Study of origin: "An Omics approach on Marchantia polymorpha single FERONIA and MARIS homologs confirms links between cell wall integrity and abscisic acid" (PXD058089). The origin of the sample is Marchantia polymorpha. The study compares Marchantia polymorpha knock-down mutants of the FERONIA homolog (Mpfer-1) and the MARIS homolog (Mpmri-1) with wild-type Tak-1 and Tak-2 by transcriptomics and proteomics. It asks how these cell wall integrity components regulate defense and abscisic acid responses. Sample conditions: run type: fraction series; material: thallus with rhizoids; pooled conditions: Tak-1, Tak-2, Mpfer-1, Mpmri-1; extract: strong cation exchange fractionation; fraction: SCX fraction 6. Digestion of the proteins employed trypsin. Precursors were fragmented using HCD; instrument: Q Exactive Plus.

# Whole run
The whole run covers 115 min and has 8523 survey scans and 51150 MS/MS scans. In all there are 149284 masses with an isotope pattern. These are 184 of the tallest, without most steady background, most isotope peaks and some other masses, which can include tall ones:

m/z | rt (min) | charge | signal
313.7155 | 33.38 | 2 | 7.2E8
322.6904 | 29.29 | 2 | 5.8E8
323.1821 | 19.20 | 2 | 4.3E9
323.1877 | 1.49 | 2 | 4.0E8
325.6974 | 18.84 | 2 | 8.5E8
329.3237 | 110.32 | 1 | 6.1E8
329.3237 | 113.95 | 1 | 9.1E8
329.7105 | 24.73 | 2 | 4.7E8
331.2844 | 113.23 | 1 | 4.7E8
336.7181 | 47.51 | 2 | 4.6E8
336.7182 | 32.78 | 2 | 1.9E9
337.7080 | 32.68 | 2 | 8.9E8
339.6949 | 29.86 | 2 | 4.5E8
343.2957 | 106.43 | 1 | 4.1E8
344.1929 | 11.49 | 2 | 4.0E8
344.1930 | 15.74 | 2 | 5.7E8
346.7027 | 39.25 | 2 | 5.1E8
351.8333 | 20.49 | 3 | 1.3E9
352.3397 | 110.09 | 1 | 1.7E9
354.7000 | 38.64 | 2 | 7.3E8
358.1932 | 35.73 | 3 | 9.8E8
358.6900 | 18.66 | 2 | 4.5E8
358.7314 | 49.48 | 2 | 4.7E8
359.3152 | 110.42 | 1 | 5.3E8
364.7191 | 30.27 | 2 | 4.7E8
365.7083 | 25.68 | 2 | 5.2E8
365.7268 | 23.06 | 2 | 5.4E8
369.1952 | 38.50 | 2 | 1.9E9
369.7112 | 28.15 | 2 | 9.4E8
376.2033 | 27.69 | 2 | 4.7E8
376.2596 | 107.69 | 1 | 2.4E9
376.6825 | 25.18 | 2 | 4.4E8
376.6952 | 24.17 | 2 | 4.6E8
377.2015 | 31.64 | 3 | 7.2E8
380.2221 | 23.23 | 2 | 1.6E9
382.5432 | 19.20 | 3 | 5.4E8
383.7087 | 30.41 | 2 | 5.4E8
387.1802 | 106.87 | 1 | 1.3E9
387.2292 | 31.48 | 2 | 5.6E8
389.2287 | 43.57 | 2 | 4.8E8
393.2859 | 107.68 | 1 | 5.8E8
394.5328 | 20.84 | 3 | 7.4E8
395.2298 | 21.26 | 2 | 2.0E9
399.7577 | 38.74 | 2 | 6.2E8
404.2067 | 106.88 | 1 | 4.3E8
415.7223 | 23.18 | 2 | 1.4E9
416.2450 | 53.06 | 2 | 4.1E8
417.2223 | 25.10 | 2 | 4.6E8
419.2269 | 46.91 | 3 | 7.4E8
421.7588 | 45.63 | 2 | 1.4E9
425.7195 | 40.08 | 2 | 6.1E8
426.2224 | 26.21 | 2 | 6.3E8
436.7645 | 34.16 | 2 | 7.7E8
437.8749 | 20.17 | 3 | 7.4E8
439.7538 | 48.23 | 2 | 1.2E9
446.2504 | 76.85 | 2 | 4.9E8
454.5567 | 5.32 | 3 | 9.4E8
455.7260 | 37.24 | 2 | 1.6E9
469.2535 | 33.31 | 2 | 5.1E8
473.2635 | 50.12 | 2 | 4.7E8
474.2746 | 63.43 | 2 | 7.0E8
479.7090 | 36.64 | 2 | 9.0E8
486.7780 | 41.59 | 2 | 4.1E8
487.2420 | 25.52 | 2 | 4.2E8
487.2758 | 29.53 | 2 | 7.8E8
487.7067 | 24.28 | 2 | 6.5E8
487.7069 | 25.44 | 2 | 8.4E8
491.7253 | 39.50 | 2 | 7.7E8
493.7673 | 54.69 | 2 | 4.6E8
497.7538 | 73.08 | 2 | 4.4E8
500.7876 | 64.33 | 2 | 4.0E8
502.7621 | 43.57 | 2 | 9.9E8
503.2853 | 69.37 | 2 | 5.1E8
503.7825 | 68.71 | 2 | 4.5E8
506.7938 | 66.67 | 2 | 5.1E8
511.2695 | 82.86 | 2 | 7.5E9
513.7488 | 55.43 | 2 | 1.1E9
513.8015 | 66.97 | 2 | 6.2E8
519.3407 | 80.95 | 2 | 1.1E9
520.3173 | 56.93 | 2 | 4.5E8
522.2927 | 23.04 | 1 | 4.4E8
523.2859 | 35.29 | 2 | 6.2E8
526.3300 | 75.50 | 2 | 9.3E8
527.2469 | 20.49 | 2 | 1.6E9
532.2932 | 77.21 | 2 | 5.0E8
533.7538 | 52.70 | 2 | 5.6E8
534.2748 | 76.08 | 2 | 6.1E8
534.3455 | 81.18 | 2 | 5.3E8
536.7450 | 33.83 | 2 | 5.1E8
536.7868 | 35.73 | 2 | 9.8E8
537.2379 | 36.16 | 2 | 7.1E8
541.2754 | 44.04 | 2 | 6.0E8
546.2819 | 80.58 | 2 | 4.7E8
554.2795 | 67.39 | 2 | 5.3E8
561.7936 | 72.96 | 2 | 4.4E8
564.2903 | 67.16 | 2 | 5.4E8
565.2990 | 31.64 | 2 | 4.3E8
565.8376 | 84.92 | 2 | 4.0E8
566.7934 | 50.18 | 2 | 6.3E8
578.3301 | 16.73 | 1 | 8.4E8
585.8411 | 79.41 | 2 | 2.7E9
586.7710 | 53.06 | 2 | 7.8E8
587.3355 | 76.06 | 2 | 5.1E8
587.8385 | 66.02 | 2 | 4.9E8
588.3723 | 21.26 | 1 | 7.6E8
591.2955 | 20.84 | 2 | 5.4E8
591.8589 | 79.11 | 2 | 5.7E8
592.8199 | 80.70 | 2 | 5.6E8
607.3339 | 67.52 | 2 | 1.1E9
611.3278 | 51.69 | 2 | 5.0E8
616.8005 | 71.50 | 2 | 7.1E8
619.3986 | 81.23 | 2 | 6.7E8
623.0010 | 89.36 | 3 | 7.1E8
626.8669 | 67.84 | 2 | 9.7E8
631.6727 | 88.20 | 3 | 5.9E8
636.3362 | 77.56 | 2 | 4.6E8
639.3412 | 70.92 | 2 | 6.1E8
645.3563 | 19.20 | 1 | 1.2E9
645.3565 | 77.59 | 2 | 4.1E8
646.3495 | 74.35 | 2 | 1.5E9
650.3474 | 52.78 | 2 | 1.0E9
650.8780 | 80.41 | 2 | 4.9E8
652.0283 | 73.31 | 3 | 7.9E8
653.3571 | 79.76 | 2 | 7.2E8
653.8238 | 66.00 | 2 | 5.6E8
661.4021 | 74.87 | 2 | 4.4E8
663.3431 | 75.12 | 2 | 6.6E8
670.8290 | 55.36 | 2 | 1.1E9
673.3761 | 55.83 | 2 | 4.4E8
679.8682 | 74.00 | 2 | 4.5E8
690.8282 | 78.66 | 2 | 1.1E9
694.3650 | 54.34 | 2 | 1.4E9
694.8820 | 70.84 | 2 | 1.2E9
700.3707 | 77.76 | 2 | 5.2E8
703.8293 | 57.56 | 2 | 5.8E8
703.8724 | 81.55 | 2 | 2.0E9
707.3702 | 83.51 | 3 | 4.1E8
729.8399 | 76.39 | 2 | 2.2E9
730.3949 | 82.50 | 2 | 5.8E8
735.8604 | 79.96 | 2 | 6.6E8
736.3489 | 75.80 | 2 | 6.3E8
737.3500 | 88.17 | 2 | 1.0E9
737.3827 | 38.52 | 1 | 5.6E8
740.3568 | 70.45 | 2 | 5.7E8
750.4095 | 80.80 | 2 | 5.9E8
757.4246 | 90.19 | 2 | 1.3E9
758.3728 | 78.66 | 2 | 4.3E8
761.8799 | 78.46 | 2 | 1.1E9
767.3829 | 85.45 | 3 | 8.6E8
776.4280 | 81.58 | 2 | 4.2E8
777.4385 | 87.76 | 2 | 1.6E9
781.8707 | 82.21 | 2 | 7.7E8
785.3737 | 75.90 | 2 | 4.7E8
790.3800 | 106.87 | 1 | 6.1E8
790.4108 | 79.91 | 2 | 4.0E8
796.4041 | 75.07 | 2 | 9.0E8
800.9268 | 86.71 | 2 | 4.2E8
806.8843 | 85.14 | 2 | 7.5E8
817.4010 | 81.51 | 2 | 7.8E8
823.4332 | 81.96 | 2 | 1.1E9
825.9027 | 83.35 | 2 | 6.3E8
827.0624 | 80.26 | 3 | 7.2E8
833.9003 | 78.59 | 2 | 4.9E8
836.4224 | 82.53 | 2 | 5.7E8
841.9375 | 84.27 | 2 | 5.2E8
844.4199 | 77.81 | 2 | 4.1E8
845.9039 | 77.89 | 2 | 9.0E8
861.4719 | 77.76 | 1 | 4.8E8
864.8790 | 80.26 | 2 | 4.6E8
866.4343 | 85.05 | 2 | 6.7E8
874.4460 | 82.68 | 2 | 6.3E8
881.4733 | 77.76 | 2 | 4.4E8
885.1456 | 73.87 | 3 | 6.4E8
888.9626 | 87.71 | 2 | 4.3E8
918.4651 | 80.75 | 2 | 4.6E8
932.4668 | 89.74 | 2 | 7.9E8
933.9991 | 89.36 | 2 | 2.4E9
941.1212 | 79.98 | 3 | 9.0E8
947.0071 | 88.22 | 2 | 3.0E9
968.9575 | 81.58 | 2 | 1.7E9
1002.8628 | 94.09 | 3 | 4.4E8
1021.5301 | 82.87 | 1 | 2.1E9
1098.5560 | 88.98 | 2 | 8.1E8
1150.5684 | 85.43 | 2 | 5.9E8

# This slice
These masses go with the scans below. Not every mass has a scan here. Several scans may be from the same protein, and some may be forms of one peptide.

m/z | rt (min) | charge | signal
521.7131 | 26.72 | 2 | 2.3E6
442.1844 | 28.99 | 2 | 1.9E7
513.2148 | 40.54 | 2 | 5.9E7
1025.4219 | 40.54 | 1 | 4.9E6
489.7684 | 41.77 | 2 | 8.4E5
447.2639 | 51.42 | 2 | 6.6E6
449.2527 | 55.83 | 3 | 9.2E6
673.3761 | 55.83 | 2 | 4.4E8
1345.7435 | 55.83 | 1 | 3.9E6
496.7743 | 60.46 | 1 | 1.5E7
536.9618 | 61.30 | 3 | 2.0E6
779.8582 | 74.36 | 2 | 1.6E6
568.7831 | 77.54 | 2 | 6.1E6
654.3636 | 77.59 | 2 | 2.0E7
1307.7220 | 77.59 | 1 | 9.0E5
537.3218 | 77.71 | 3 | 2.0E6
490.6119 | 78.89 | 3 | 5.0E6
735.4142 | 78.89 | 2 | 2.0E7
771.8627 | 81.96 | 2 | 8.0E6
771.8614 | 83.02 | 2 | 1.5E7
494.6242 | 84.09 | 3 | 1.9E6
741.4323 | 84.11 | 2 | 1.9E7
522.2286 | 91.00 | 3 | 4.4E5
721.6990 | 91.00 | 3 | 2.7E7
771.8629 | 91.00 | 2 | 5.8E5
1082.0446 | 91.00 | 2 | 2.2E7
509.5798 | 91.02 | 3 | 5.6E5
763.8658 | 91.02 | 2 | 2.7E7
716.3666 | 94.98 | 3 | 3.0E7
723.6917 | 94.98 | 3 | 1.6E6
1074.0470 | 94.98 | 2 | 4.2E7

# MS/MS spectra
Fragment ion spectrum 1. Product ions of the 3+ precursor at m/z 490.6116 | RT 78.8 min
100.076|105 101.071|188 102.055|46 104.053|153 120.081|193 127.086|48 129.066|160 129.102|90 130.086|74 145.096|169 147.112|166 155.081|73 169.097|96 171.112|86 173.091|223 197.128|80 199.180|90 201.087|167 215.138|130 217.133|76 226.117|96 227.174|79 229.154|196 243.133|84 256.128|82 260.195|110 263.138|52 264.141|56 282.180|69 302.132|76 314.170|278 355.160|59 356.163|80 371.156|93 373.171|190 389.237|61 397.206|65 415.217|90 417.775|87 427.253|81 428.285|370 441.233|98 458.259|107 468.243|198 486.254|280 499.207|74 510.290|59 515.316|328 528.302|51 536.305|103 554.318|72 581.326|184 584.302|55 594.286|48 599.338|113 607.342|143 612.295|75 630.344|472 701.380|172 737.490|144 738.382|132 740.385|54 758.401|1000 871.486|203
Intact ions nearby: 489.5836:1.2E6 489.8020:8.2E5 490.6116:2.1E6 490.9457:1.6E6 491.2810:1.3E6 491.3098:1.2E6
Peak identities:
- internal GA-CO, 101.07
- imm. E, 102.06
- internal GA, 129.07
- y1-H2O, 129.10
- y1-NH3, 130.09
- a2, 145.10
- y1, 147.11
- b2-H2O, 155.08
- internal PA, 169.10
- internal LG, 171.11
- b2, 173.09
- internal LL-CO, 199.18
- internal AE, 201.09
- internal EL-CO, 215.14
- b3-H2O, 226.12
- internal LL, 227.17
- internal EL, 243.13
- internal SPA, 256.13
- y2, 260.20
- internal PAI, 282.18
- internal TAE, 302.13
- internal AEL, 314.17
- b4-H2O, 355.16
- internal ADSP, 371.16
- b4, 373.17
- internal TAEL, 415.22
- internal AELL, 427.25
- y4, 428.29
- a5, 458.26
- b5-H2O, 468.24
- b5, 486.25
- y5, 515.32
- b6-H2O, 581.33
- b6, 599.34
- y6, 630.34
- y7, 701.38
- y8-H2O, 740.39
- y8, 758.40
- y9, 871.49
ID: ATAELLLGADSPAIK (firm, 99%)

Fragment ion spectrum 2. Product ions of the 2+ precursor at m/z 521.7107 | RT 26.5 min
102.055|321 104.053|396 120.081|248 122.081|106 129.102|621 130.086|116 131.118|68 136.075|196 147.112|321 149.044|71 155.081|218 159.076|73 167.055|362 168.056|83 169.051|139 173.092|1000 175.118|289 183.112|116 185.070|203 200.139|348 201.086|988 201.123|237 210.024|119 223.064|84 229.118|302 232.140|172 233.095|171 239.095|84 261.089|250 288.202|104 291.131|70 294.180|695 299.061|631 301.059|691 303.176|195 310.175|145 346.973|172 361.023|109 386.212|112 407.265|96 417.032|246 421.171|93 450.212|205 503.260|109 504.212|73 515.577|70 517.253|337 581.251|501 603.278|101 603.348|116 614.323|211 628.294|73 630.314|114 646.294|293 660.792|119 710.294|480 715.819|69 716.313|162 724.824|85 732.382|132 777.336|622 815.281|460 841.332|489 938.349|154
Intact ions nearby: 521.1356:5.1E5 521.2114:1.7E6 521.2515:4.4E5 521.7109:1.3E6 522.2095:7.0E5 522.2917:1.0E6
Peak identities:
- imm. E, 102.06
- imm. M, 104.05
- a2, 173.09
- y1, 175.12
- b2, 201.09
- y2, 232.14
- y5^2+, 291.13
- y3, 303.18
- y4-CH4SO, 386.21
- y7^2+, 421.17
- y4, 450.21
- y5-CH4SO, 517.25
- y5, 581.25
- y6-CH4SO, 646.29
- y6, 710.29
- y7-CH4SO, 777.34
- y7, 841.33
ID: AEMEMM(+15.99)AGR isolated at M+1 (good, 85%)

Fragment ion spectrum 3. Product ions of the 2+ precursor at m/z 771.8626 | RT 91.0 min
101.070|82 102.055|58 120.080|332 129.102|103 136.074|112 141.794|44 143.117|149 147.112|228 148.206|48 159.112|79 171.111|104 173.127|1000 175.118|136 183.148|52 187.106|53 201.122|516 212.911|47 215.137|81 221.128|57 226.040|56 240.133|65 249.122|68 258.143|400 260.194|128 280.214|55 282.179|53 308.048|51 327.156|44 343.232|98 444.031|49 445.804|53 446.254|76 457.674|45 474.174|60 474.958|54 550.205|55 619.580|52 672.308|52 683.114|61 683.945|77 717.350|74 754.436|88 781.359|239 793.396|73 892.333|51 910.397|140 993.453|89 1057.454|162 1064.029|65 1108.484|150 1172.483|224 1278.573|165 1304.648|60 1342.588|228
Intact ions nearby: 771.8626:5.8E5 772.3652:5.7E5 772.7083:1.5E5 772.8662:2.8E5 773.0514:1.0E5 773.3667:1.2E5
Peak identities:
- imm. E, 102.06
- imm. F, 120.08
- y1-H2O, 129.10
- internal GL-CO, 143.12
- y1, 147.11
- internal GL, 171.11
- a2, 173.13
- b2, 201.12
- b3-H2O, 240.13
- b3, 258.14
- y2, 260.19
- y4, 446.25
- y7-CH4SO, 717.35
- y7, 781.36
- y8, 910.40
- y9, 1057.45
- y10-CH4SO, 1108.48
- y10, 1172.48
- y12, 1342.59
ID: TVGLDFEGMM(+15.99)ADIK (tentative, 50%); else TVGLDFEGM(+15.99)MADIK (tentative, 45%)
Positional isomers that this scan does not fully resolve.

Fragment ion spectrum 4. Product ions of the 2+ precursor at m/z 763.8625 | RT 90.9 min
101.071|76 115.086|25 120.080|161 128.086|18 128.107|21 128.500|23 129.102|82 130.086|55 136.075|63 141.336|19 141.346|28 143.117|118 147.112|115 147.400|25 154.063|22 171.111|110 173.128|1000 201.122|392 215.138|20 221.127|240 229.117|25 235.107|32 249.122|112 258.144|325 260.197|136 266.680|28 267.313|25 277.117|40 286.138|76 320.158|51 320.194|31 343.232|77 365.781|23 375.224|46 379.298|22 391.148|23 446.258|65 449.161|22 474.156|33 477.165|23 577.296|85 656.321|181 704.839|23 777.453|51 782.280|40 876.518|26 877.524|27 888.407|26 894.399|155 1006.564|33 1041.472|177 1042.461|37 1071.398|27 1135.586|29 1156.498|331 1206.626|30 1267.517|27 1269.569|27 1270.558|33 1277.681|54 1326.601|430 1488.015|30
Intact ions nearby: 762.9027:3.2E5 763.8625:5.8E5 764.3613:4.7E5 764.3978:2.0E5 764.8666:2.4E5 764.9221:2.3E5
Peak identities:
- imm. F, 120.08
- y1-H2O, 129.10
- y1-NH3, 130.09
- internal GL-CO, 143.12
- y1, 147.11
- internal GL, 171.11
- a2, 173.13
- b2, 201.12
- internal LD, 229.12
- internal FE-CO, 249.12
- b3, 258.14
- y2, 260.20
- internal FE, 277.12
- internal GLD, 286.14
- y3, 375.22
- internal GMMA, 391.15
- y4, 446.26
- y5, 577.30
- y8, 894.40
- y9, 1041.47
- y10, 1156.50
- b12, 1267.52
- y11, 1269.57
- y12, 1326.60
ID: TVGLDFEGMMADIK (firm, 99%)

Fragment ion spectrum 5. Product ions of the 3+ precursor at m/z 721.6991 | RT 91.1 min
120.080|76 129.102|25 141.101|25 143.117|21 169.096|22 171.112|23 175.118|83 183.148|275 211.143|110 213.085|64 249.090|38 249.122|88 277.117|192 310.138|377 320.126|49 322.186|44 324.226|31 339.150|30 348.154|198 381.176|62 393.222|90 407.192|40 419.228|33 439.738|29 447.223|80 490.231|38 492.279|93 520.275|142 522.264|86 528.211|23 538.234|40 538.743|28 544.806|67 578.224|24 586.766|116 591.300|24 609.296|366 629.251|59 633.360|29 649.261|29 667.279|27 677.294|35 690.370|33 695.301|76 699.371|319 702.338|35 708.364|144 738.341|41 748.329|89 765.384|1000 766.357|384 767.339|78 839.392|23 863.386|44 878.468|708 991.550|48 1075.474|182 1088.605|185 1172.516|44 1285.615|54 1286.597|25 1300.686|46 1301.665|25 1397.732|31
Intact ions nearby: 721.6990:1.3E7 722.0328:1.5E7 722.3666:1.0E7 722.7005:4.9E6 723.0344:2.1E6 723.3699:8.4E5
Peak identities:
- imm. F, 120.08
- internal AP-CO, 141.10
- internal AV-CO, 143.12
- internal AP, 169.10
- internal AV, 171.11
- y1, 175.12
- internal PI-CO, 183.15
- internal PI, 211.14
- internal PD, 213.09
- internal TM(+15.99), 249.09
- a2, 249.12
- b2, 277.12
- internal PPD, 310.14
- internal TM(+15.99)A, 320.13
- y2, 322.19
- internal PIL, 324.23
- b3, 348.15
- internal APPD, 381.18
- y3, 393.22
- internal PPDP, 407.19
- a4, 419.23
- y8^2+, 439.74
- b4, 447.22
- internal PPDPI, 520.28
- y4, 522.26
- y10^2+, 544.81
- y5, 609.30
- internal PPDPIL, 633.36
- b6-H2O, 677.29
- y13-H2O^2+, 690.37
- b6, 695.30
- y13^2+, 699.37
- b7-CH4SO, 702.34
- y6, 708.36
- b7-H2O, 748.33
- y7, 765.38
- b8, 863.39
- y8, 878.47
- y9, 991.55
- b10, 1075.47
- y10, 1088.61
- b11, 1172.52
- b12, 1285.62
- y12, 1300.69
- y13, 1397.73
ID: FEAVTM(+15.99)APPDPILGVSEAFR (firm, 99%)

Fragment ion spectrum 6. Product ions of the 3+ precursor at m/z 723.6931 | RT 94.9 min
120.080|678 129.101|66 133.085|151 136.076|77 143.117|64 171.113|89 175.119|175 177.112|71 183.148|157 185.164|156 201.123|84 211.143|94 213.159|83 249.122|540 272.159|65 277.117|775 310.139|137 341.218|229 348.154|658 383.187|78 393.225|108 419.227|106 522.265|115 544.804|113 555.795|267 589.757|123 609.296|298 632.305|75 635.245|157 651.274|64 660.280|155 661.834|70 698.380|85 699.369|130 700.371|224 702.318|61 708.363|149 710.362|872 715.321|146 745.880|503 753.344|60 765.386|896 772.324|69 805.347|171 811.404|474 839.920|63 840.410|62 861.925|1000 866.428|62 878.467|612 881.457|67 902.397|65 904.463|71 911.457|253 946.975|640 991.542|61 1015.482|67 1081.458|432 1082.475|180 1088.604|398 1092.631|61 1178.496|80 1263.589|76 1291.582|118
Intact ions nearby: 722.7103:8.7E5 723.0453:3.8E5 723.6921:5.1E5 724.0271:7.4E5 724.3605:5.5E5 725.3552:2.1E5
Against scan 5, the neutral mass is about 5.98 Da heavier. Recurring here: that scan's y4, y5, y6, y7, y8, y9, y10 and y10^2+. Shifted by that mass: that scan's b10 to 1081.46, b12 to 1291.58.
Peak identities:
- imm. F, 120.08
- internal AV-CO, 143.12
- internal AV, 171.11
- y1, 175.12
- internal PI-CO, 183.15
- internal VT, 201.12
- internal PI, 211.14
- a2, 249.12
- internal AVT, 272.16
- b2, 277.12
- b3, 348.15
- y3, 393.23
- y4, 522.27
- y10^2+, 544.80
- y5, 609.30
- y12^2+, 661.83
- y6, 708.36
- y13^2+, 710.36
- y14^2+, 745.88
- y7, 765.39
- y15^2+, 811.40
- y16^2+, 861.93
- y8, 878.47
- y17^2+, 911.46
- y18^2+, 946.98
- y9, 991.54
- b10, 1081.46
- y10, 1088.60
- b12, 1291.58
ID: FEAVTMAPPDPILGVSEAFR with a sodium ion in place of a proton (+21.982 Da) (unlocalised) (good, 90%)

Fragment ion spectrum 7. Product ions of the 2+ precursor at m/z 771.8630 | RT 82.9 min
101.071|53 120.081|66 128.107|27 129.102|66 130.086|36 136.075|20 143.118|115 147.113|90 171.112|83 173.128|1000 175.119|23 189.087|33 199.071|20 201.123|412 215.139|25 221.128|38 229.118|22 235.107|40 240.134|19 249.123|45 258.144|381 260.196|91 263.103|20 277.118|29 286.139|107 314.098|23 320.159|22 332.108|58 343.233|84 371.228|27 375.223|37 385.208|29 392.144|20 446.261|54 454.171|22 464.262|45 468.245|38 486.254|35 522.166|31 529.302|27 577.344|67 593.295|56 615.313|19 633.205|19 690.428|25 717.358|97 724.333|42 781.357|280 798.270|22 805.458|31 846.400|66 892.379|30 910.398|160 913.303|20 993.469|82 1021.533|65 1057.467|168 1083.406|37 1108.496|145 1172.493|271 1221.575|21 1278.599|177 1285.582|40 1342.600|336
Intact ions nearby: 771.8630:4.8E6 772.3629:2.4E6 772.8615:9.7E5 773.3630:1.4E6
Compared with scan 4, this peptide measures about 16.00 Da heavier. Shared peaks include scan 4's b2, b3, y1, y2, y3 and y4. Moved by the same mass: scan 4's y5 to 593.30, y8 to 910.40, y9 to 1057.47, y10 to 1172.49, y11 to 1285.58.
Peak identities:
- imm. F, 120.08
- y1-H2O, 129.10
- y1-NH3, 130.09
- internal GL-CO, 143.12
- y1, 147.11
- internal GL, 171.11
- a2, 173.13
- b2, 201.12
- internal LD, 229.12
- internal DF-CO, 235.11
- b3-H2O, 240.13
- internal FE-CO, 249.12
- b3, 258.14
- y2, 260.20
- internal DF, 263.10
- internal FE, 277.12
- internal GLD, 286.14
- a4, 343.23
- b4, 371.23
- y3, 375.22
- internal VGLD, 385.21
- internal DFE, 392.14
- y4, 446.26
- b5-H2O, 468.25
- b5, 486.25
- y5, 593.30
- b6-H2O, 615.31
- y7-CH4SO, 717.36
- y6, 724.33
- y7, 781.36
- y8-CH4SO, 846.40
- y8-H2O, 892.38
- y8, 910.40
- y9-CH4SO, 993.47
- y9, 1057.47
- y10-CH4SO, 1108.50
- y10, 1172.49
- y11-CH4SO, 1221.58
- y12-CH4SO, 1278.60
- y11, 1285.58
- y12, 1342.60
ID: TVGLDFEGMM(+15.99)ADIK (good, 95%)

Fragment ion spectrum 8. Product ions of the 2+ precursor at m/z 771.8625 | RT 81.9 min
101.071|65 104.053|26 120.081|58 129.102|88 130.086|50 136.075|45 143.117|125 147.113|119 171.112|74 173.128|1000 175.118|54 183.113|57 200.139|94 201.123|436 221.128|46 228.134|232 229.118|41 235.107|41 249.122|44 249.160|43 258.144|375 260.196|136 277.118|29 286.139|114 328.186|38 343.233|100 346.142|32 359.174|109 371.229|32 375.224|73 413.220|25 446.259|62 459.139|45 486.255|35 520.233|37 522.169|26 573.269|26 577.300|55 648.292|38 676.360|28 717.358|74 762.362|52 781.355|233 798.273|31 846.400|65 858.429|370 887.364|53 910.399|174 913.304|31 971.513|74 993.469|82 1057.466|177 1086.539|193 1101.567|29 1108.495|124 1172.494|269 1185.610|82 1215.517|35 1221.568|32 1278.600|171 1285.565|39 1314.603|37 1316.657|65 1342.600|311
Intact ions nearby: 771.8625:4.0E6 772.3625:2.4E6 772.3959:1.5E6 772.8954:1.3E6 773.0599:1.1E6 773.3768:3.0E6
Same precursor as scan 7. A modification may sit on another residue here, which would move the fragments between the two sites. Shared peaks include that scan's y2, y3, y4, y7, y8, y9, y10 and y12.
Peak identities:
- imm. M, 104.05
- imm. F, 120.08
- y1-H2O, 129.10
- y1-NH3, 130.09
- internal GL-CO, 143.12
- y1, 147.11
- internal GL, 171.11
- a2, 173.13
- b2-H2O, 183.11
- b2, 201.12
- internal LD, 229.12
- internal FE-CO, 249.12
- b3, 258.14
- y2, 260.20
- internal FE, 277.12
- internal GLD, 286.14
- a4, 343.23
- b4, 371.23
- y3, 375.22
- y4, 446.26
- b5, 486.26
- y9-H2O^2+, 520.23
- y5, 577.30
- y7-CH4SO, 717.36
- b7, 762.36
- y7, 781.36
- y8-CH4SO, 846.40
- y8, 910.40
- y9-CH4SO, 993.47
- y9, 1057.47
- y10-CH4SO, 1108.50
- y10, 1172.49
- y12-CH4SO, 1278.60
- y12, 1342.60
ID: TVGLDFEGM(+15.99)MADIK (good, 95%)
Likely also present: INMVDLPLGATEDR [z=2] - y1 175.12, b2 228.13, b3 359.17, b5 573.27, y6 648.29, y8 858.43, y9 971.51, y10 1086.54, y11 1185.61, y12 1316.66

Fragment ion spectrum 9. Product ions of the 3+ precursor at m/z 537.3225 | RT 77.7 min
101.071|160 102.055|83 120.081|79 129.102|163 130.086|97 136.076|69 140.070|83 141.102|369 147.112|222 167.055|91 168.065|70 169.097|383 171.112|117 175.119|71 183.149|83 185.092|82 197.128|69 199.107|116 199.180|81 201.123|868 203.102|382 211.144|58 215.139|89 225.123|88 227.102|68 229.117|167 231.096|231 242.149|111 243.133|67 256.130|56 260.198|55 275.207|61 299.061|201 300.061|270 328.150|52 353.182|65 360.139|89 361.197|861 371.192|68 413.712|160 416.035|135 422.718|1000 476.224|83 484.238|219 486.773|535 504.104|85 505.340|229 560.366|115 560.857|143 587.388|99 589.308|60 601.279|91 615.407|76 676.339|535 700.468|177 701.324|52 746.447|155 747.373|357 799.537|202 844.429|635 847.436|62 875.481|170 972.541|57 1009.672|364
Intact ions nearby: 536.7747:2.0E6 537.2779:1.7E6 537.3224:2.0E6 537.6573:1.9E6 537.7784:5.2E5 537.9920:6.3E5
Peak identities:
- imm. Q, 101.07
- imm. E, 102.06
- y1-H2O, 129.10
- y1-NH3, 130.09
- y1, 147.11
- a2, 203.10
- b2, 231.10
- y2, 275.21
- internal ELQ-H2O, 353.18
- b3, 360.14
- internal ELQ, 371.19
- y9^2+, 505.34
- y10-NH3^2+, 560.86
- y5, 587.39
- b5, 601.28
- y6, 700.47
- y13-NH3^2+, 746.45
- y7, 799.54
- y9, 1009.67
ID: TEELQPLVLNVVKK (firm, 99%)
Likely also present: DLPASIDWR [z=2] - y1 175.12, b2 229.12, y2 361.20, y3 476.22, b5 484.24, y4 589.31, y5 676.34, y6 747.37, y7 844.43

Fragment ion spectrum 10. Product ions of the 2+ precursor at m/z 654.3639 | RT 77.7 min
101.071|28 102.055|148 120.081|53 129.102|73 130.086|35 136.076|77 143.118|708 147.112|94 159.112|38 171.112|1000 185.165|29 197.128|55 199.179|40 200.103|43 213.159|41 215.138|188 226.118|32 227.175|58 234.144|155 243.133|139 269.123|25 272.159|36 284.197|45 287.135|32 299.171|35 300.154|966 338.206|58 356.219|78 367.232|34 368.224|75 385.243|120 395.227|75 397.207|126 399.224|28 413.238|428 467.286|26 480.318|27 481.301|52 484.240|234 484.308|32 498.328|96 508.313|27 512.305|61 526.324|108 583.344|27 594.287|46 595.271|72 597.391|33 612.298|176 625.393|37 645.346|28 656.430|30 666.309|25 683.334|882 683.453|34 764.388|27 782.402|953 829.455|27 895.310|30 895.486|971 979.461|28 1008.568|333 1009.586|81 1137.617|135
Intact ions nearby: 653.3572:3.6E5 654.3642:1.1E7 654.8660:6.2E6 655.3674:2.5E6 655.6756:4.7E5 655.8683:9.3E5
Peak identities:
- imm. Q, 101.07
- imm. E, 102.06
- y1-H2O, 129.10
- y1-NH3, 130.09
- imm. Y, 136.08
- a2, 143.12
- y1, 147.11
- b2, 171.11
- internal LV-CO, 185.17
- internal IL-CO, 199.18
- internal AQ, 200.10
- internal LV, 213.16
- internal LE-CO, 215.14
- internal IL, 227.18
- y2, 234.14
- internal LE, 243.13
- internal AQS-H2O, 269.12
- a3, 272.16
- internal LVA, 284.20
- internal AQS, 287.14
- internal VAQ, 299.17
- b3, 300.15
- internal LEI-H2O, 338.21
- internal LEI, 356.22
- a4, 385.24
- b4-H2O, 395.23
- y3, 397.21
- b4, 413.24
- y4, 484.24
- a5, 498.33
- b5-H2O, 508.31
- b5, 526.32
- y5-H2O, 594.29
- y5-NH3, 595.27
- a6, 597.39
- y5, 612.30
- b6, 625.39
- y6-NH3, 666.31
- y6, 683.33
- y7-H2O, 764.39
- y7, 782.40
- y8, 895.49
- y9, 1008.57
- y10, 1137.62
ID: GLEILVAQSYSK (firm, 99%)

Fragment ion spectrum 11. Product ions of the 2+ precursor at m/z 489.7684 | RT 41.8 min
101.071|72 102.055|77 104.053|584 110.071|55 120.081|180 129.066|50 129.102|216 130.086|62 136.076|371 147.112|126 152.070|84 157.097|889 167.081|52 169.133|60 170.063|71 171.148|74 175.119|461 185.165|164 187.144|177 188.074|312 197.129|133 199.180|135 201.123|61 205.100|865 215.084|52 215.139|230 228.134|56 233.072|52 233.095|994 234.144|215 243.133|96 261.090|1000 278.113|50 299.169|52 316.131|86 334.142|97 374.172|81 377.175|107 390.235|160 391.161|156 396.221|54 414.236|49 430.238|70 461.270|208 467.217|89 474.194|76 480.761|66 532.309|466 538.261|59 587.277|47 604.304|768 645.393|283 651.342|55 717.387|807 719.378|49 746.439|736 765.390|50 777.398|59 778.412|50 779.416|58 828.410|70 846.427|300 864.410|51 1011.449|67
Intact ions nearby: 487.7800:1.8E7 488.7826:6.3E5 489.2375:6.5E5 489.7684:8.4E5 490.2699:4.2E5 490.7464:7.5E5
Peak identities:
- imm. M, 104.05
- y1-H2O, 129.10
- y1-NH3, 130.09
- y1, 147.11
- a2, 205.10
- b2-H2O, 215.08
- internal AGV, 228.13
- b2, 233.10
- y2, 234.14
- internal AAGV, 299.17
- b3-H2O, 316.13
- b3, 334.14
- y4, 390.24
- y9-H2O^2+, 430.24
- y5, 461.27
- precursor-H2O^2+, 480.76
- y6, 532.31
- y7, 645.39
- y8, 746.44
ID: TMTLAAGVSK (firm, 99%)

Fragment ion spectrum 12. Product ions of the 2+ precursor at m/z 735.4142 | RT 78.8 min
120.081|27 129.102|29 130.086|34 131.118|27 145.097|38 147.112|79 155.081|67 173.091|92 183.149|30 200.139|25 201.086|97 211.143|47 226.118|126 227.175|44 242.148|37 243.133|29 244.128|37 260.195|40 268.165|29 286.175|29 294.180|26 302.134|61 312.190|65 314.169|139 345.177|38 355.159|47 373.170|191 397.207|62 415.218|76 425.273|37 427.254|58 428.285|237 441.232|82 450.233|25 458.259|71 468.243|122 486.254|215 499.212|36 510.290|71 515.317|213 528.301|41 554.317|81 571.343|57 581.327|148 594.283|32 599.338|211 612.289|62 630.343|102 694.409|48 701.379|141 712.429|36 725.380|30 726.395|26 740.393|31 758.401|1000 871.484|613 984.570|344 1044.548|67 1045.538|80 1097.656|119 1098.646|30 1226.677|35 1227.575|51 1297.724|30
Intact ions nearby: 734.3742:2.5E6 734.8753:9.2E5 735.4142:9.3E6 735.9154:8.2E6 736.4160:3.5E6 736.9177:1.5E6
The same neutral mass as scan 1, at another charge and at about the same time. Recurring here: scan 1's y1, y2, y4, y5, y6, y7, y8 and y9.
Peak identities:
- y1-H2O, 129.10
- y1-NH3, 130.09
- a2, 145.10
- y1, 147.11
- b2-H2O, 155.08
- b2, 173.09
- internal AE, 201.09
- b3-H2O, 226.12
- internal LL, 227.18
- internal LGA, 242.15
- internal EL, 243.13
- b3, 244.13
- y2, 260.20
- internal TAE, 302.13
- internal AEL, 314.17
- a4, 345.18
- b4-H2O, 355.16
- b4, 373.17
- internal TAEL, 415.22
- internal AELL, 427.25
- y4, 428.29
- a5, 458.26
- b5-H2O, 468.24
- b5, 486.25
- y5, 515.32
- a6, 571.34
- b6-H2O, 581.33
- b6, 599.34
- y6, 630.34
- b7-H2O, 694.41
- y7, 701.38
- y8-H2O, 740.39
- y8, 758.40
- y9, 871.48
- y10, 984.57
- y11, 1097.66
- y13, 1297.72
ID: ATAELLLGADSPAIK (firm, 99%)

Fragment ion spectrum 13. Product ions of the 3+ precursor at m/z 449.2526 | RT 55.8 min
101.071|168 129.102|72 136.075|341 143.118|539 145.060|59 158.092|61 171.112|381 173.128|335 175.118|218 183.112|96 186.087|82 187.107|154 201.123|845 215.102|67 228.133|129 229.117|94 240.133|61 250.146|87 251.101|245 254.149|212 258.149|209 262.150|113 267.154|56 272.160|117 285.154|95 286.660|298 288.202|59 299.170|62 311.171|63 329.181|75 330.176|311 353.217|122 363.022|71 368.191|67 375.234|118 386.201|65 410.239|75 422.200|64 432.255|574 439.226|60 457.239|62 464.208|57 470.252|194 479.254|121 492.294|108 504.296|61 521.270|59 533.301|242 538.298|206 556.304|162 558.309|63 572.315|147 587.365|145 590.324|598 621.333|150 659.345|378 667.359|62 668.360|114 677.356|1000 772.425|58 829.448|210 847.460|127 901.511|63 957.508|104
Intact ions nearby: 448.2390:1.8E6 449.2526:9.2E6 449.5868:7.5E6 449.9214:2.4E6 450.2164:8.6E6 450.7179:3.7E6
Peak identities:
- imm. Q, 101.07
- a2, 143.12
- internal SG, 145.06
- y1-NH3, 158.09
- b2, 171.11
- internal TV-CO, 173.13
- y1, 175.12
- internal TV-H2O, 183.11
- internal QG, 186.09
- internal TV, 201.12
- internal VQ, 228.13
- b3-H2O, 254.15
- y5-H2O^2+, 258.15
- y5^2+, 267.15
- b3, 272.16
- internal VQG, 285.15
- y6-H2O^2+, 286.66
- y2, 288.20
- internal QGL, 299.17
- internal TVQ-H2O, 311.17
- internal TVQ, 329.18
- y7-H2O^2+, 330.18
- b4-H2O, 353.22
- y3, 375.23
- internal TVQG, 386.20
- y4, 432.26
- y10-H2O^2+, 479.25
- y5, 533.30
- b6-H2O, 538.30
- b6, 556.30
- y6-H2O, 572.32
- y6, 590.32
- y7-H2O, 659.35
- y7, 677.36
- y8-H2O, 772.43
- y9-H2O, 829.45
- y9, 847.46
- y10-H2O, 957.51
ID: VATVQGLSGTGSLR (firm, 99%)

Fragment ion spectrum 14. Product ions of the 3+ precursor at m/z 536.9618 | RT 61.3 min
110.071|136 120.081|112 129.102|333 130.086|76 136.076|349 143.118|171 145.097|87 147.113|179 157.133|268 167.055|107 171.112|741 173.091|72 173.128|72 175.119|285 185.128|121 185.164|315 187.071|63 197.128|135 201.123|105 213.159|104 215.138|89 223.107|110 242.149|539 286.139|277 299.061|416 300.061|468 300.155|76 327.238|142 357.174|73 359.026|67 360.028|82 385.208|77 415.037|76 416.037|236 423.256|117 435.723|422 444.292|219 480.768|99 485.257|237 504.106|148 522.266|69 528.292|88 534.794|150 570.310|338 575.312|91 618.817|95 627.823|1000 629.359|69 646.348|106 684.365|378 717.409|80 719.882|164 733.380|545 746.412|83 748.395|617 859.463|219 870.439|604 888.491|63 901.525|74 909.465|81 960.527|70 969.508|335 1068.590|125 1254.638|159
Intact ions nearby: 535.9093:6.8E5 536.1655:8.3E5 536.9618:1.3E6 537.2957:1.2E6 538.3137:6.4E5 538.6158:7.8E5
Peak identities:
- imm. H, 110.07
- a2, 143.12
- internal AI-CO, 157.13
- b2, 171.11
- y1, 175.12
- internal AI, 185.13
- internal N(+0.98)A, 187.07
- b3, 242.15
- internal N(+0.98)AV, 286.14
- internal AIN(+0.98), 300.16
- internal GAIN(+0.98), 357.17
- internal N(+0.98)AVV, 385.21
- y8^2+, 435.72
- y4, 444.29
- y9^2+, 485.26
- y10^2+, 534.79
- y11^2+, 570.31
- y12-H2O^2+, 618.82
- y12^2+, 627.82
- y6, 646.35
- y13^2+, 684.37
- y14^2+, 719.88
- y7, 733.38
- y15^2+, 748.40
- b9-NH3, 859.46
- y8, 870.44
- y9, 969.51
- y12, 1254.64
ID: IGAIN(+0.98)AVVHSSDVAVR (firm, 99%)

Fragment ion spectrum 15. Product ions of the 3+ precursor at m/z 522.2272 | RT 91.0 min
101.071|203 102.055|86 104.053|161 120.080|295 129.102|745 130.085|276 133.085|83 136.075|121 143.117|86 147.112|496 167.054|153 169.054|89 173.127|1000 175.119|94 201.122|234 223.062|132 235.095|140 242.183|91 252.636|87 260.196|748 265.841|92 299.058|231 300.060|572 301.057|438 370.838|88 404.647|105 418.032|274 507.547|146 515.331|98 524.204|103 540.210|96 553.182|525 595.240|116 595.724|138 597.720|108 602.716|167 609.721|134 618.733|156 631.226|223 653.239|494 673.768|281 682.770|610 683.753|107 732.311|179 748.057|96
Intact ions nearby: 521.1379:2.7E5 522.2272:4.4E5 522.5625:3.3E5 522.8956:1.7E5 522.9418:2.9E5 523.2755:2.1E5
Peak identities:
- imm. M, 104.05
- imm. F, 120.08
- y1-H2O, 129.10
- y1-NH3, 130.09
- y1, 147.11
- a2, 173.13
- b2, 201.12
- y2-H2O, 242.18
- y2, 260.20
- y9^2+, 540.21
- y10^2+, 597.72
- y12-H2O^2+, 673.77
- y12^2+, 682.77
- y13^2+, 732.31
ID: TVGLDFEGMMADIK and a calcium ion in place of two protons (+37.947 Da), position not fixed by the fragments (tentative, 40%)

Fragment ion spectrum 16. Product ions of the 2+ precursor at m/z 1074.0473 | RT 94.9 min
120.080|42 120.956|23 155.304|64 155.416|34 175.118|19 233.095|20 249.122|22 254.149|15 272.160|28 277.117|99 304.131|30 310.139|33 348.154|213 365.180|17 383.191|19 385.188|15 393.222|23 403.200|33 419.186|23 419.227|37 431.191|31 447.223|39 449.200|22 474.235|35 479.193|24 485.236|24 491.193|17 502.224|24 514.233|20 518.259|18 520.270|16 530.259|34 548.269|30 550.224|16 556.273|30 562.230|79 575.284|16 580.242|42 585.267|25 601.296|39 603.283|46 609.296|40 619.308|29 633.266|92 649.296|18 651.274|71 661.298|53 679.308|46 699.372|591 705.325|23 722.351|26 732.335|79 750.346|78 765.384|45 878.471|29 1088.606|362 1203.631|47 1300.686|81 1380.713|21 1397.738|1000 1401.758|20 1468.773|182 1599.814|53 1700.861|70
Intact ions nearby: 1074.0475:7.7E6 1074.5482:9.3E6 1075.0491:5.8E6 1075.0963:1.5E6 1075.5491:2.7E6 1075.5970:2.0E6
Against scan 5, this peptide measures about 16.00 Da lighter. Shared peaks include that scan's y3, y5, y7, y8, y10, y12, y13 and y13^2+. Moved by the same mass: that scan's b6 to 679.31.
Peak identities:
- imm. F, 120.08
- y1, 175.12
- internal TM, 233.10
- a2, 249.12
- internal AVT-H2O, 254.15
- internal AVT, 272.16
- b2, 277.12
- internal TMA, 304.13
- internal PPD, 310.14
- b3, 348.15
- y3, 393.22
- internal AVTM, 403.20
- a4, 419.23
- b4, 447.22
- b5-H2O, 530.26
- b5, 548.27
- y5, 609.30
- b6-H2O, 661.30
- b6, 679.31
- y13^2+, 699.37
- a7, 722.35
- b7-H2O, 732.34
- b7, 750.35
- y7, 765.38
- y8, 878.47
- y10, 1088.61
- y11, 1203.63
- y12, 1300.69
- y13-NH3, 1380.71
- y13, 1397.74
- y14, 1468.77
- y15, 1599.81
- y16, 1700.86
ID: FEAVTMAPPDPILGVSEAFR (firm, 99%)

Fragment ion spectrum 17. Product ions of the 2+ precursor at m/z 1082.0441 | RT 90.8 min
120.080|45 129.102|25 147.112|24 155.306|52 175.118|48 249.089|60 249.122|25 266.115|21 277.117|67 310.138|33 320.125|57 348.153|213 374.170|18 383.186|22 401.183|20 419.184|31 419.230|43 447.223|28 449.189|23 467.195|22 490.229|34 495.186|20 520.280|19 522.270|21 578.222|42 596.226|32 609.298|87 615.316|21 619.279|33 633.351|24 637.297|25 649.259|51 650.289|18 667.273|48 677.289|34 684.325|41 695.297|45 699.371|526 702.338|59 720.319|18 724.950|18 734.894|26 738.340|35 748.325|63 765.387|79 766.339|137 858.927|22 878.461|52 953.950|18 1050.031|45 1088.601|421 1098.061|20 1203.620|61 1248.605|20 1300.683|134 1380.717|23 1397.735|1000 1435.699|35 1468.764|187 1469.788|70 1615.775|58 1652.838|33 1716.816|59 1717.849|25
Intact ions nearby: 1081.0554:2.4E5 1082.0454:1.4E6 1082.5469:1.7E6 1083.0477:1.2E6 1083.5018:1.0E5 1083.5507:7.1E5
The same neutral mass as scan 5, in a different charge state and at about the same time. Shared peaks include that scan's y4, y5, y7, y8, y10, y12, y13 and y13^2+.
Peak identities:
- imm. F, 120.08
- y1, 175.12
- internal TM(+15.99), 249.09
- a2, 249.12
- b2, 277.12
- internal PPD, 310.14
- internal TM(+15.99)A, 320.13
- b3, 348.15
- a4, 419.23
- b4, 447.22
- y4, 522.27
- y5, 609.30
- b6-H2O, 677.29
- b6, 695.30
- y13^2+, 699.37
- b7-CH4SO, 702.34
- y14^2+, 734.89
- a7, 738.34
- b7-H2O, 748.33
- y7, 765.39
- b7, 766.34
- y16^2+, 858.93
- y8, 878.46
- y10, 1088.60
- y11, 1203.62
- y12, 1300.68
- y13-NH3, 1380.72
- y13, 1397.74
- y14, 1468.76
- y15, 1615.78
ID: FEAVTM(+15.99)APPDPILGVSEAFR (firm, 99%)

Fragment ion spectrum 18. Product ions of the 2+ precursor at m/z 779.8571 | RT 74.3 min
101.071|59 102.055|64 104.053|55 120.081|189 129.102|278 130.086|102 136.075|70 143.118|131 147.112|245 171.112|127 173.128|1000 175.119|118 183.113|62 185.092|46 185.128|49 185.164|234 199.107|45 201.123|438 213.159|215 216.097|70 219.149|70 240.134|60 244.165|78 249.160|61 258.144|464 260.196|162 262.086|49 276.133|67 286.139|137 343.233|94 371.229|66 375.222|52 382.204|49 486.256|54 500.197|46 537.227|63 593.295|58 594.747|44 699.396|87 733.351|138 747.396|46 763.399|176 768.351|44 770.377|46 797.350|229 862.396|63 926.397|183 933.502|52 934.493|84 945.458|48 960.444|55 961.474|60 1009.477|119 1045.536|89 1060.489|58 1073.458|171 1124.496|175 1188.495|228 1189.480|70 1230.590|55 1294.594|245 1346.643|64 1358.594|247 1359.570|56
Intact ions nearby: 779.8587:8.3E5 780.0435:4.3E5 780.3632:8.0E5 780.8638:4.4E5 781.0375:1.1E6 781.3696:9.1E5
Compared with scan 7, this peptide measures about 15.99 Da heavier. Shared peaks include scan 7's b2, b3, b4, b5, y1, y2, y3 and y5. Shifted by that mass: scan 7's y7 to 797.35, y8 to 926.40, y9 to 1073.46, y10 to 1188.50, y12 to 1358.59.
Peak identities:
- imm. E, 102.06
- imm. M, 104.05
- imm. F, 120.08
- y1-H2O, 129.10
- y1-NH3, 130.09
- internal GL-CO, 143.12
- y1, 147.11
- internal GL, 171.11
- a2, 173.13
- b2-H2O, 183.11
- b2, 201.12
- b3-H2O, 240.13
- b3, 258.14
- y2, 260.20
- internal GLD, 286.14
- a4, 343.23
- b4, 371.23
- y3, 375.22
- b5, 486.26
- y5, 593.30
- y10^2+, 594.75
- y7-CH4SO, 733.35
- y7, 797.35
- y8-CH4SO, 862.40
- y8, 926.40
- y9, 1073.46
- y10-CH4SO, 1124.50
- y10, 1188.50
- y12-CH4SO, 1294.59
- y12, 1358.59
ID: TVGLDFEGM(+15.99)M(+15.99)ADIK (firm, 99%)

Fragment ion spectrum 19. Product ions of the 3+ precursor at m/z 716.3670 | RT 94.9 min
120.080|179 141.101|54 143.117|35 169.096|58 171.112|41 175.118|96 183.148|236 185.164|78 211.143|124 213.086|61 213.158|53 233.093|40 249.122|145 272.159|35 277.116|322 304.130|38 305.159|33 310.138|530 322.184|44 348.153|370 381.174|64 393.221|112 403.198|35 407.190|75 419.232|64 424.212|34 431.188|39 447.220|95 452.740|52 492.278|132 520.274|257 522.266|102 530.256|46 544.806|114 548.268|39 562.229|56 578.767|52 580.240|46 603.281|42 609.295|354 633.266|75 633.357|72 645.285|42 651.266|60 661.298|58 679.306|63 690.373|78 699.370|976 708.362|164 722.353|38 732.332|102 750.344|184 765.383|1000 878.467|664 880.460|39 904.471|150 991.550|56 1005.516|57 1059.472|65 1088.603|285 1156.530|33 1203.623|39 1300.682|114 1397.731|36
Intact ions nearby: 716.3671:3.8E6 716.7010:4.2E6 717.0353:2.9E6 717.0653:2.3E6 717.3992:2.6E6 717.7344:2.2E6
The same neutral mass as scan 16, at another charge and at about the same time. The peaks in common include scan 16's y5, y7, y8, y10, y11, y12, y13 and y13^2+.
Peak identities:
- imm. F, 120.08
- internal AP-CO, 141.10
- internal AV-CO, 143.12
- internal AP, 169.10
- internal AV, 171.11
- y1, 175.12
- internal PI-CO, 183.15
- internal PI, 211.14
- internal PD, 213.09
- internal TM, 233.09
- a2, 249.12
- internal AVT, 272.16
- b2, 277.12
- internal TMA, 304.13
- y2-NH3, 305.16
- internal PPD, 310.14
- y2, 322.18
- b3, 348.15
- internal APPD, 381.17
- y3, 393.22
- internal AVTM, 403.20
- internal PPDP, 407.19
- b4, 447.22
- a5, 520.27
- y4, 522.27
- b5-H2O, 530.26
- y10^2+, 544.81
- b5, 548.27
- y5, 609.30
- internal PPDPIL, 633.36
- b6-H2O, 661.30
- b6, 679.31
- y13^2+, 699.37
- y6, 708.36
- a7, 722.35
- b7-H2O, 732.33
- b7, 750.34
- y7, 765.38
- y8, 878.47
- y9, 991.55
- b10, 1059.47
- y10, 1088.60
- b11, 1156.53
- y11, 1203.62
- y12, 1300.68
- y13, 1397.73
ID: FEAVTMAPPDPILGVSEAFR (firm, 99%)

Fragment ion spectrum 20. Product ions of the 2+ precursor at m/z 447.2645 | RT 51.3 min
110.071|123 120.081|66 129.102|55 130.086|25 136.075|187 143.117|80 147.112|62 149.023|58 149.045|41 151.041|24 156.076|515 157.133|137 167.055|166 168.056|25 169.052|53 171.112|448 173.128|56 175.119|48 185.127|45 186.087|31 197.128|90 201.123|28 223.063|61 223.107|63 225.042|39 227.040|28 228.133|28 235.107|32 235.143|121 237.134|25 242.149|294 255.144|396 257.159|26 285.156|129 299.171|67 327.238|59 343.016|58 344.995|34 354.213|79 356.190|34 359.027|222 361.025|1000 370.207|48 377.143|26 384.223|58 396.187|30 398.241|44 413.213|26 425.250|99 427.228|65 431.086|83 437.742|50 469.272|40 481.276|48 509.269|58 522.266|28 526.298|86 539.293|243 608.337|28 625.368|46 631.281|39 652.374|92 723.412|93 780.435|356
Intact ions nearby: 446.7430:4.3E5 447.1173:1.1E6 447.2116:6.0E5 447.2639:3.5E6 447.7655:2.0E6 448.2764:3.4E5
Compared with scan 14, this peptide measures about 715.35 Da lighter. Shared peaks include scan 14's b2 and b3. Moved by the same mass: scan 14's y12 to 539.29 (y5 here).
Peak identities:
- imm. H, 110.07
- a2, 143.12
- y1, 156.08
- internal AI-CO, 157.13
- b2, 171.11
- internal AI, 185.13
- internal NA, 186.09
- internal IN, 228.13
- y2-H2O, 237.13
- b3, 242.15
- y2, 255.14
- internal NAV, 285.16
- internal AIN, 299.17
- y3, 354.21
- internal GAIN, 356.19
- internal AINA, 370.21
- internal NAVV, 384.22
- internal INAV, 398.24
- y4, 425.25
- b5, 469.27
- y5-NH3, 522.27
- y5, 539.29
- y6, 652.37
- y7, 723.41
- y8, 780.44
ID: IGAINAVVH (firm, 99%)

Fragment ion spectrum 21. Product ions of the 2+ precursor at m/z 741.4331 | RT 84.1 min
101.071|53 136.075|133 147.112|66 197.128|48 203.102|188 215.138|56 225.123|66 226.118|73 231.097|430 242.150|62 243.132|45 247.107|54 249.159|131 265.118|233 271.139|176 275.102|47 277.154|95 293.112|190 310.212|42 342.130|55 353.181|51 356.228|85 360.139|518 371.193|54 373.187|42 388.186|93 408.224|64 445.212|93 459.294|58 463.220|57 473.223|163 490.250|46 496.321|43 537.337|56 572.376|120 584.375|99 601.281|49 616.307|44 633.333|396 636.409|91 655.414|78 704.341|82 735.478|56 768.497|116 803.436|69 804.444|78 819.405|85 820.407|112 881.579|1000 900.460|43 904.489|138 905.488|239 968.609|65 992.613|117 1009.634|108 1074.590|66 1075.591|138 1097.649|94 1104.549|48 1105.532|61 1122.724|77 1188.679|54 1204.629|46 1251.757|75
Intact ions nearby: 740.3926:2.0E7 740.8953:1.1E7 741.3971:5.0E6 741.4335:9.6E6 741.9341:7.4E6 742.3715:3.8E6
Compared with scan 9, the neutral mass is about 128.09 Da lighter. Recurring here: that scan's b2, b3, b5 and y1. Shifted by that mass: scan 9's y5 to 459.29 (y4 here), y6 to 572.38 (y5 here), y9 to 881.58 (y8 here).
Peak identities:
- imm. Q, 101.07
- y1, 147.11
- a2, 203.10
- internal EL-CO, 215.14
- internal EL-H2O, 225.12
- internal QP, 226.12
- b2, 231.10
- internal LQ, 242.15
- internal EL, 243.13
- internal PLV, 310.21
- b3-H2O, 342.13
- internal ELQ-H2O, 353.18
- b3, 360.14
- internal ELQ, 371.19
- y4, 459.29
- b4, 473.22
- internal PLVLN, 537.34
- y5, 572.38
- b5, 601.28
- internal PLVLNV, 636.41
- y8, 881.58
- y9-NH3, 992.61
- y9, 1009.63
- y10, 1122.72
- y11, 1251.76
ID: TEELQPLVLNVVK (firm, 99%)

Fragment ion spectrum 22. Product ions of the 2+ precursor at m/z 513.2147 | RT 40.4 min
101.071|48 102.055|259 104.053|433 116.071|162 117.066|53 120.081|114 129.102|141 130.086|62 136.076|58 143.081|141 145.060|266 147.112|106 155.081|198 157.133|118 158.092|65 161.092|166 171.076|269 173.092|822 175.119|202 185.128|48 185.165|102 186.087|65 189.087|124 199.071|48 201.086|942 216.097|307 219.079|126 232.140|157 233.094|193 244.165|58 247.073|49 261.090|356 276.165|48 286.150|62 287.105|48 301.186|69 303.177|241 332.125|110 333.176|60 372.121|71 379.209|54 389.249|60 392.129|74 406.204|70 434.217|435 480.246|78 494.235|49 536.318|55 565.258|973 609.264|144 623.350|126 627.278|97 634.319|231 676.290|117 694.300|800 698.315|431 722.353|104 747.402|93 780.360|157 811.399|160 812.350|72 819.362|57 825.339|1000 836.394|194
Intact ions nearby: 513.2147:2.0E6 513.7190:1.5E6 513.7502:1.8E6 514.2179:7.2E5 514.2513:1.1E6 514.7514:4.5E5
Peak identities:
- imm. E, 102.06
- imm. M, 104.05
- y1-NH3, 158.09
- a2, 173.09
- y1, 175.12
- b2, 201.09
- y2, 232.14
- internal EM-CO, 233.09
- internal EM, 261.09
- y3-NH3, 286.15
- y3, 303.18
- b3, 332.13
- internal MEM, 392.13
- y4, 434.22
- y5, 565.26
- y6-H2O, 676.29
- y6, 694.30
- y7, 825.34
ID: AEMEMMAGR (firm, 99%)
Likely also present: SGAIAM(+15.99)FGEK [z=2] - b2 145.06, y1 147.11, b3 216.10, y3 333.18, y4 480.25, y5 627.28, y6 698.32, y7 811.40

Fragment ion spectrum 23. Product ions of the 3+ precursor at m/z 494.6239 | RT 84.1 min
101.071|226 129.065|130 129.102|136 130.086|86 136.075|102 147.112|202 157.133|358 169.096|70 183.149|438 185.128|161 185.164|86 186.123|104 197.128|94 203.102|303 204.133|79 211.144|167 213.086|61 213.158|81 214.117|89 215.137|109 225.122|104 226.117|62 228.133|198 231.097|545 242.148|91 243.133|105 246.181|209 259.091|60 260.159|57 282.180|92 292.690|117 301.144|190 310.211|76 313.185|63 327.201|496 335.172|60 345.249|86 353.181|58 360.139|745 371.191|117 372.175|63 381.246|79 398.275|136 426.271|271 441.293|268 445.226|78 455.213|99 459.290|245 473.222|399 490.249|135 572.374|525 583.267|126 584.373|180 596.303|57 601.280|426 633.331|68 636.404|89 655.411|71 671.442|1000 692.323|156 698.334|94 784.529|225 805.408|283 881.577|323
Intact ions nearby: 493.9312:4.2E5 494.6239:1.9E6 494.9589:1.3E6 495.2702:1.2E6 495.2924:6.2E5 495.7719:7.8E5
The same neutral mass as scan 21, at another charge and at about the same time. Shared peaks include that scan's b2, b3, b4, b5, y1, y4, y5 and y8.
Peak identities:
- imm. Q, 101.07
- y1-H2O, 129.10
- y1-NH3, 130.09
- y1, 147.11
- internal PL-CO, 183.15
- internal LV-CO, 185.16
- internal NV-CO, 186.12
- a2, 203.10
- internal PL, 211.14
- b2-H2O, 213.09
- internal LV, 213.16
- internal NV, 214.12
- internal EL-CO, 215.14
- internal EL-H2O, 225.12
- internal QP, 226.12
- internal LN, 228.13
- b2, 231.10
- internal LQ, 242.15
- internal EL, 243.13
- y2, 246.18
- internal EE, 259.09
- internal PLV, 310.21
- internal NVV, 313.19
- internal VLN, 327.20
- y3, 345.25
- internal ELQ-H2O, 353.18
- b3, 360.14
- internal ELQ, 371.19
- internal EEL, 372.18
- internal VLNV, 426.27
- y8^2+, 441.29
- a4, 445.23
- b4-H2O, 455.21
- y4, 459.29
- b4, 473.22
- y5, 572.37
- b5-H2O, 583.27
- b5, 601.28
- internal PLVLNV, 636.40
- y6, 671.44
- b6, 698.33
- y7, 784.53
- y8, 881.58
ID: TEELQPLVLNVVK (firm, 99%)

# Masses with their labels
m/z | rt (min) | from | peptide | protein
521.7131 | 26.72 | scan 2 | AEMEMM(+15.99)AGR isolated at M+1 | Aspartate aminotransferase (A0AAF6ARD4)
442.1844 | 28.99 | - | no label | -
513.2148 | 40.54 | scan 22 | AEMEMMAGR | Aspartate aminotransferase (A0AAF6ARD4)
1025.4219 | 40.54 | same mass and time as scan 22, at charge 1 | AEMEMMAGR | Aspartate aminotransferase (A0AAF6ARD4)
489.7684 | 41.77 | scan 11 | TMTLAAGVSK | Aspartate aminotransferase (A0AAF6ARD4)
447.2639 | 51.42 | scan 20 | IGAINAVVH | Aspartate aminotransferase (A0AAF6ARD4)
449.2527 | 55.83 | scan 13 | VATVQGLSGTGSLR | Aspartate aminotransferase (A0AAF6ARD4)
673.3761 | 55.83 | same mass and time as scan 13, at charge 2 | VATVQGLSGTGSLR | Aspartate aminotransferase (A0AAF6ARD4)
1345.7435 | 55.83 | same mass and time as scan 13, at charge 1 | VATVQGLSGTGSLR | Aspartate aminotransferase (A0AAF6ARD4)
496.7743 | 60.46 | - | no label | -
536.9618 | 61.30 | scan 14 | IGAIN(+0.98)AVVHSSDVAVR | Aspartate aminotransferase (A0AAF6ARD4)
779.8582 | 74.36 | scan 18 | TVGLDFEGM(+15.99)M(+15.99)ADIK | Aspartate aminotransferase (A0AAF6ARD4)
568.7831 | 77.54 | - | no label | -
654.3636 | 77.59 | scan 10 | GLEILVAQSYSK | Aspartate aminotransferase (A0AAF6ARD4)
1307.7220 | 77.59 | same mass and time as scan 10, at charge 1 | GLEILVAQSYSK | Aspartate aminotransferase (A0AAF6ARD4)
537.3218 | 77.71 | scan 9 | TEELQPLVLNVVKK | Aspartate aminotransferase (A0AAF6ARD4)
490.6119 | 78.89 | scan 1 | ATAELLLGADSPAIK | Aspartate aminotransferase (A0AAF6ARD4)
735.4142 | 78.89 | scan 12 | ATAELLLGADSPAIK | Aspartate aminotransferase (A0AAF6ARD4)
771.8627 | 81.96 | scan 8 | TVGLDFEGM(+15.99)MADIK | Aspartate aminotransferase (A0AAF6ARD4)
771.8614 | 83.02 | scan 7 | TVGLDFEGMM(+15.99)ADIK | Aspartate aminotransferase (A0AAF6ARD4)
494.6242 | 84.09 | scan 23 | TEELQPLVLNVVK | Aspartate aminotransferase (A0AAF6ARD4)
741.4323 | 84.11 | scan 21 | TEELQPLVLNVVK | Aspartate aminotransferase (A0AAF6ARD4)
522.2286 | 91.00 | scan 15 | TVGLDFEGMMADIK + a calcium ion in place of two protons (+37.947 Da) (site open) (only a guess) | Aspartate aminotransferase (A0AAF6ARD4), if the peptide is right
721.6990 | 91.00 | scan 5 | FEAVTM(+15.99)APPDPILGVSEAFR | Aspartate aminotransferase (A0AAF6ARD4)
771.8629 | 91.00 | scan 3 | TVGLDFEGMM(+15.99)ADIK (site uncertain) | Aspartate aminotransferase (A0AAF6ARD4)
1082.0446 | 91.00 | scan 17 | FEAVTM(+15.99)APPDPILGVSEAFR | Aspartate aminotransferase (A0AAF6ARD4)
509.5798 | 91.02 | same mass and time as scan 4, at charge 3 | TVGLDFEGMMADIK | Aspartate aminotransferase (A0AAF6ARD4)
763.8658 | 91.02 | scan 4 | TVGLDFEGMMADIK | Aspartate aminotransferase (A0AAF6ARD4)
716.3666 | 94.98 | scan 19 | FEAVTMAPPDPILGVSEAFR | Aspartate aminotransferase (A0AAF6ARD4)
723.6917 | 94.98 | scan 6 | FEAVTMAPPDPILGVSEAFR and a sodium ion in place of a proton (+21.982 Da), position not fixed by the fragments | Aspartate aminotransferase (A0AAF6ARD4)
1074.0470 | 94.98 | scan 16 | FEAVTMAPPDPILGVSEAFR | Aspartate aminotransferase (A0AAF6ARD4)

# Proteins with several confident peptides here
- Scans 1, 2, 3, 4, 5, 6, 7, 8, 9, 10, 11, 12, 13, 14, 16, 17, 18, 19, 20, 21, 22 and 23: 11 peptides of Aspartate aminotransferase (Mp_1g17920, A0AAF6ARD4). These scans cover residues 93-122, 139-152, 178-192, 196-209, 255-268, 337-348, 357-372 and 411-419 of its 503 residues. Scan 15 may belong here too.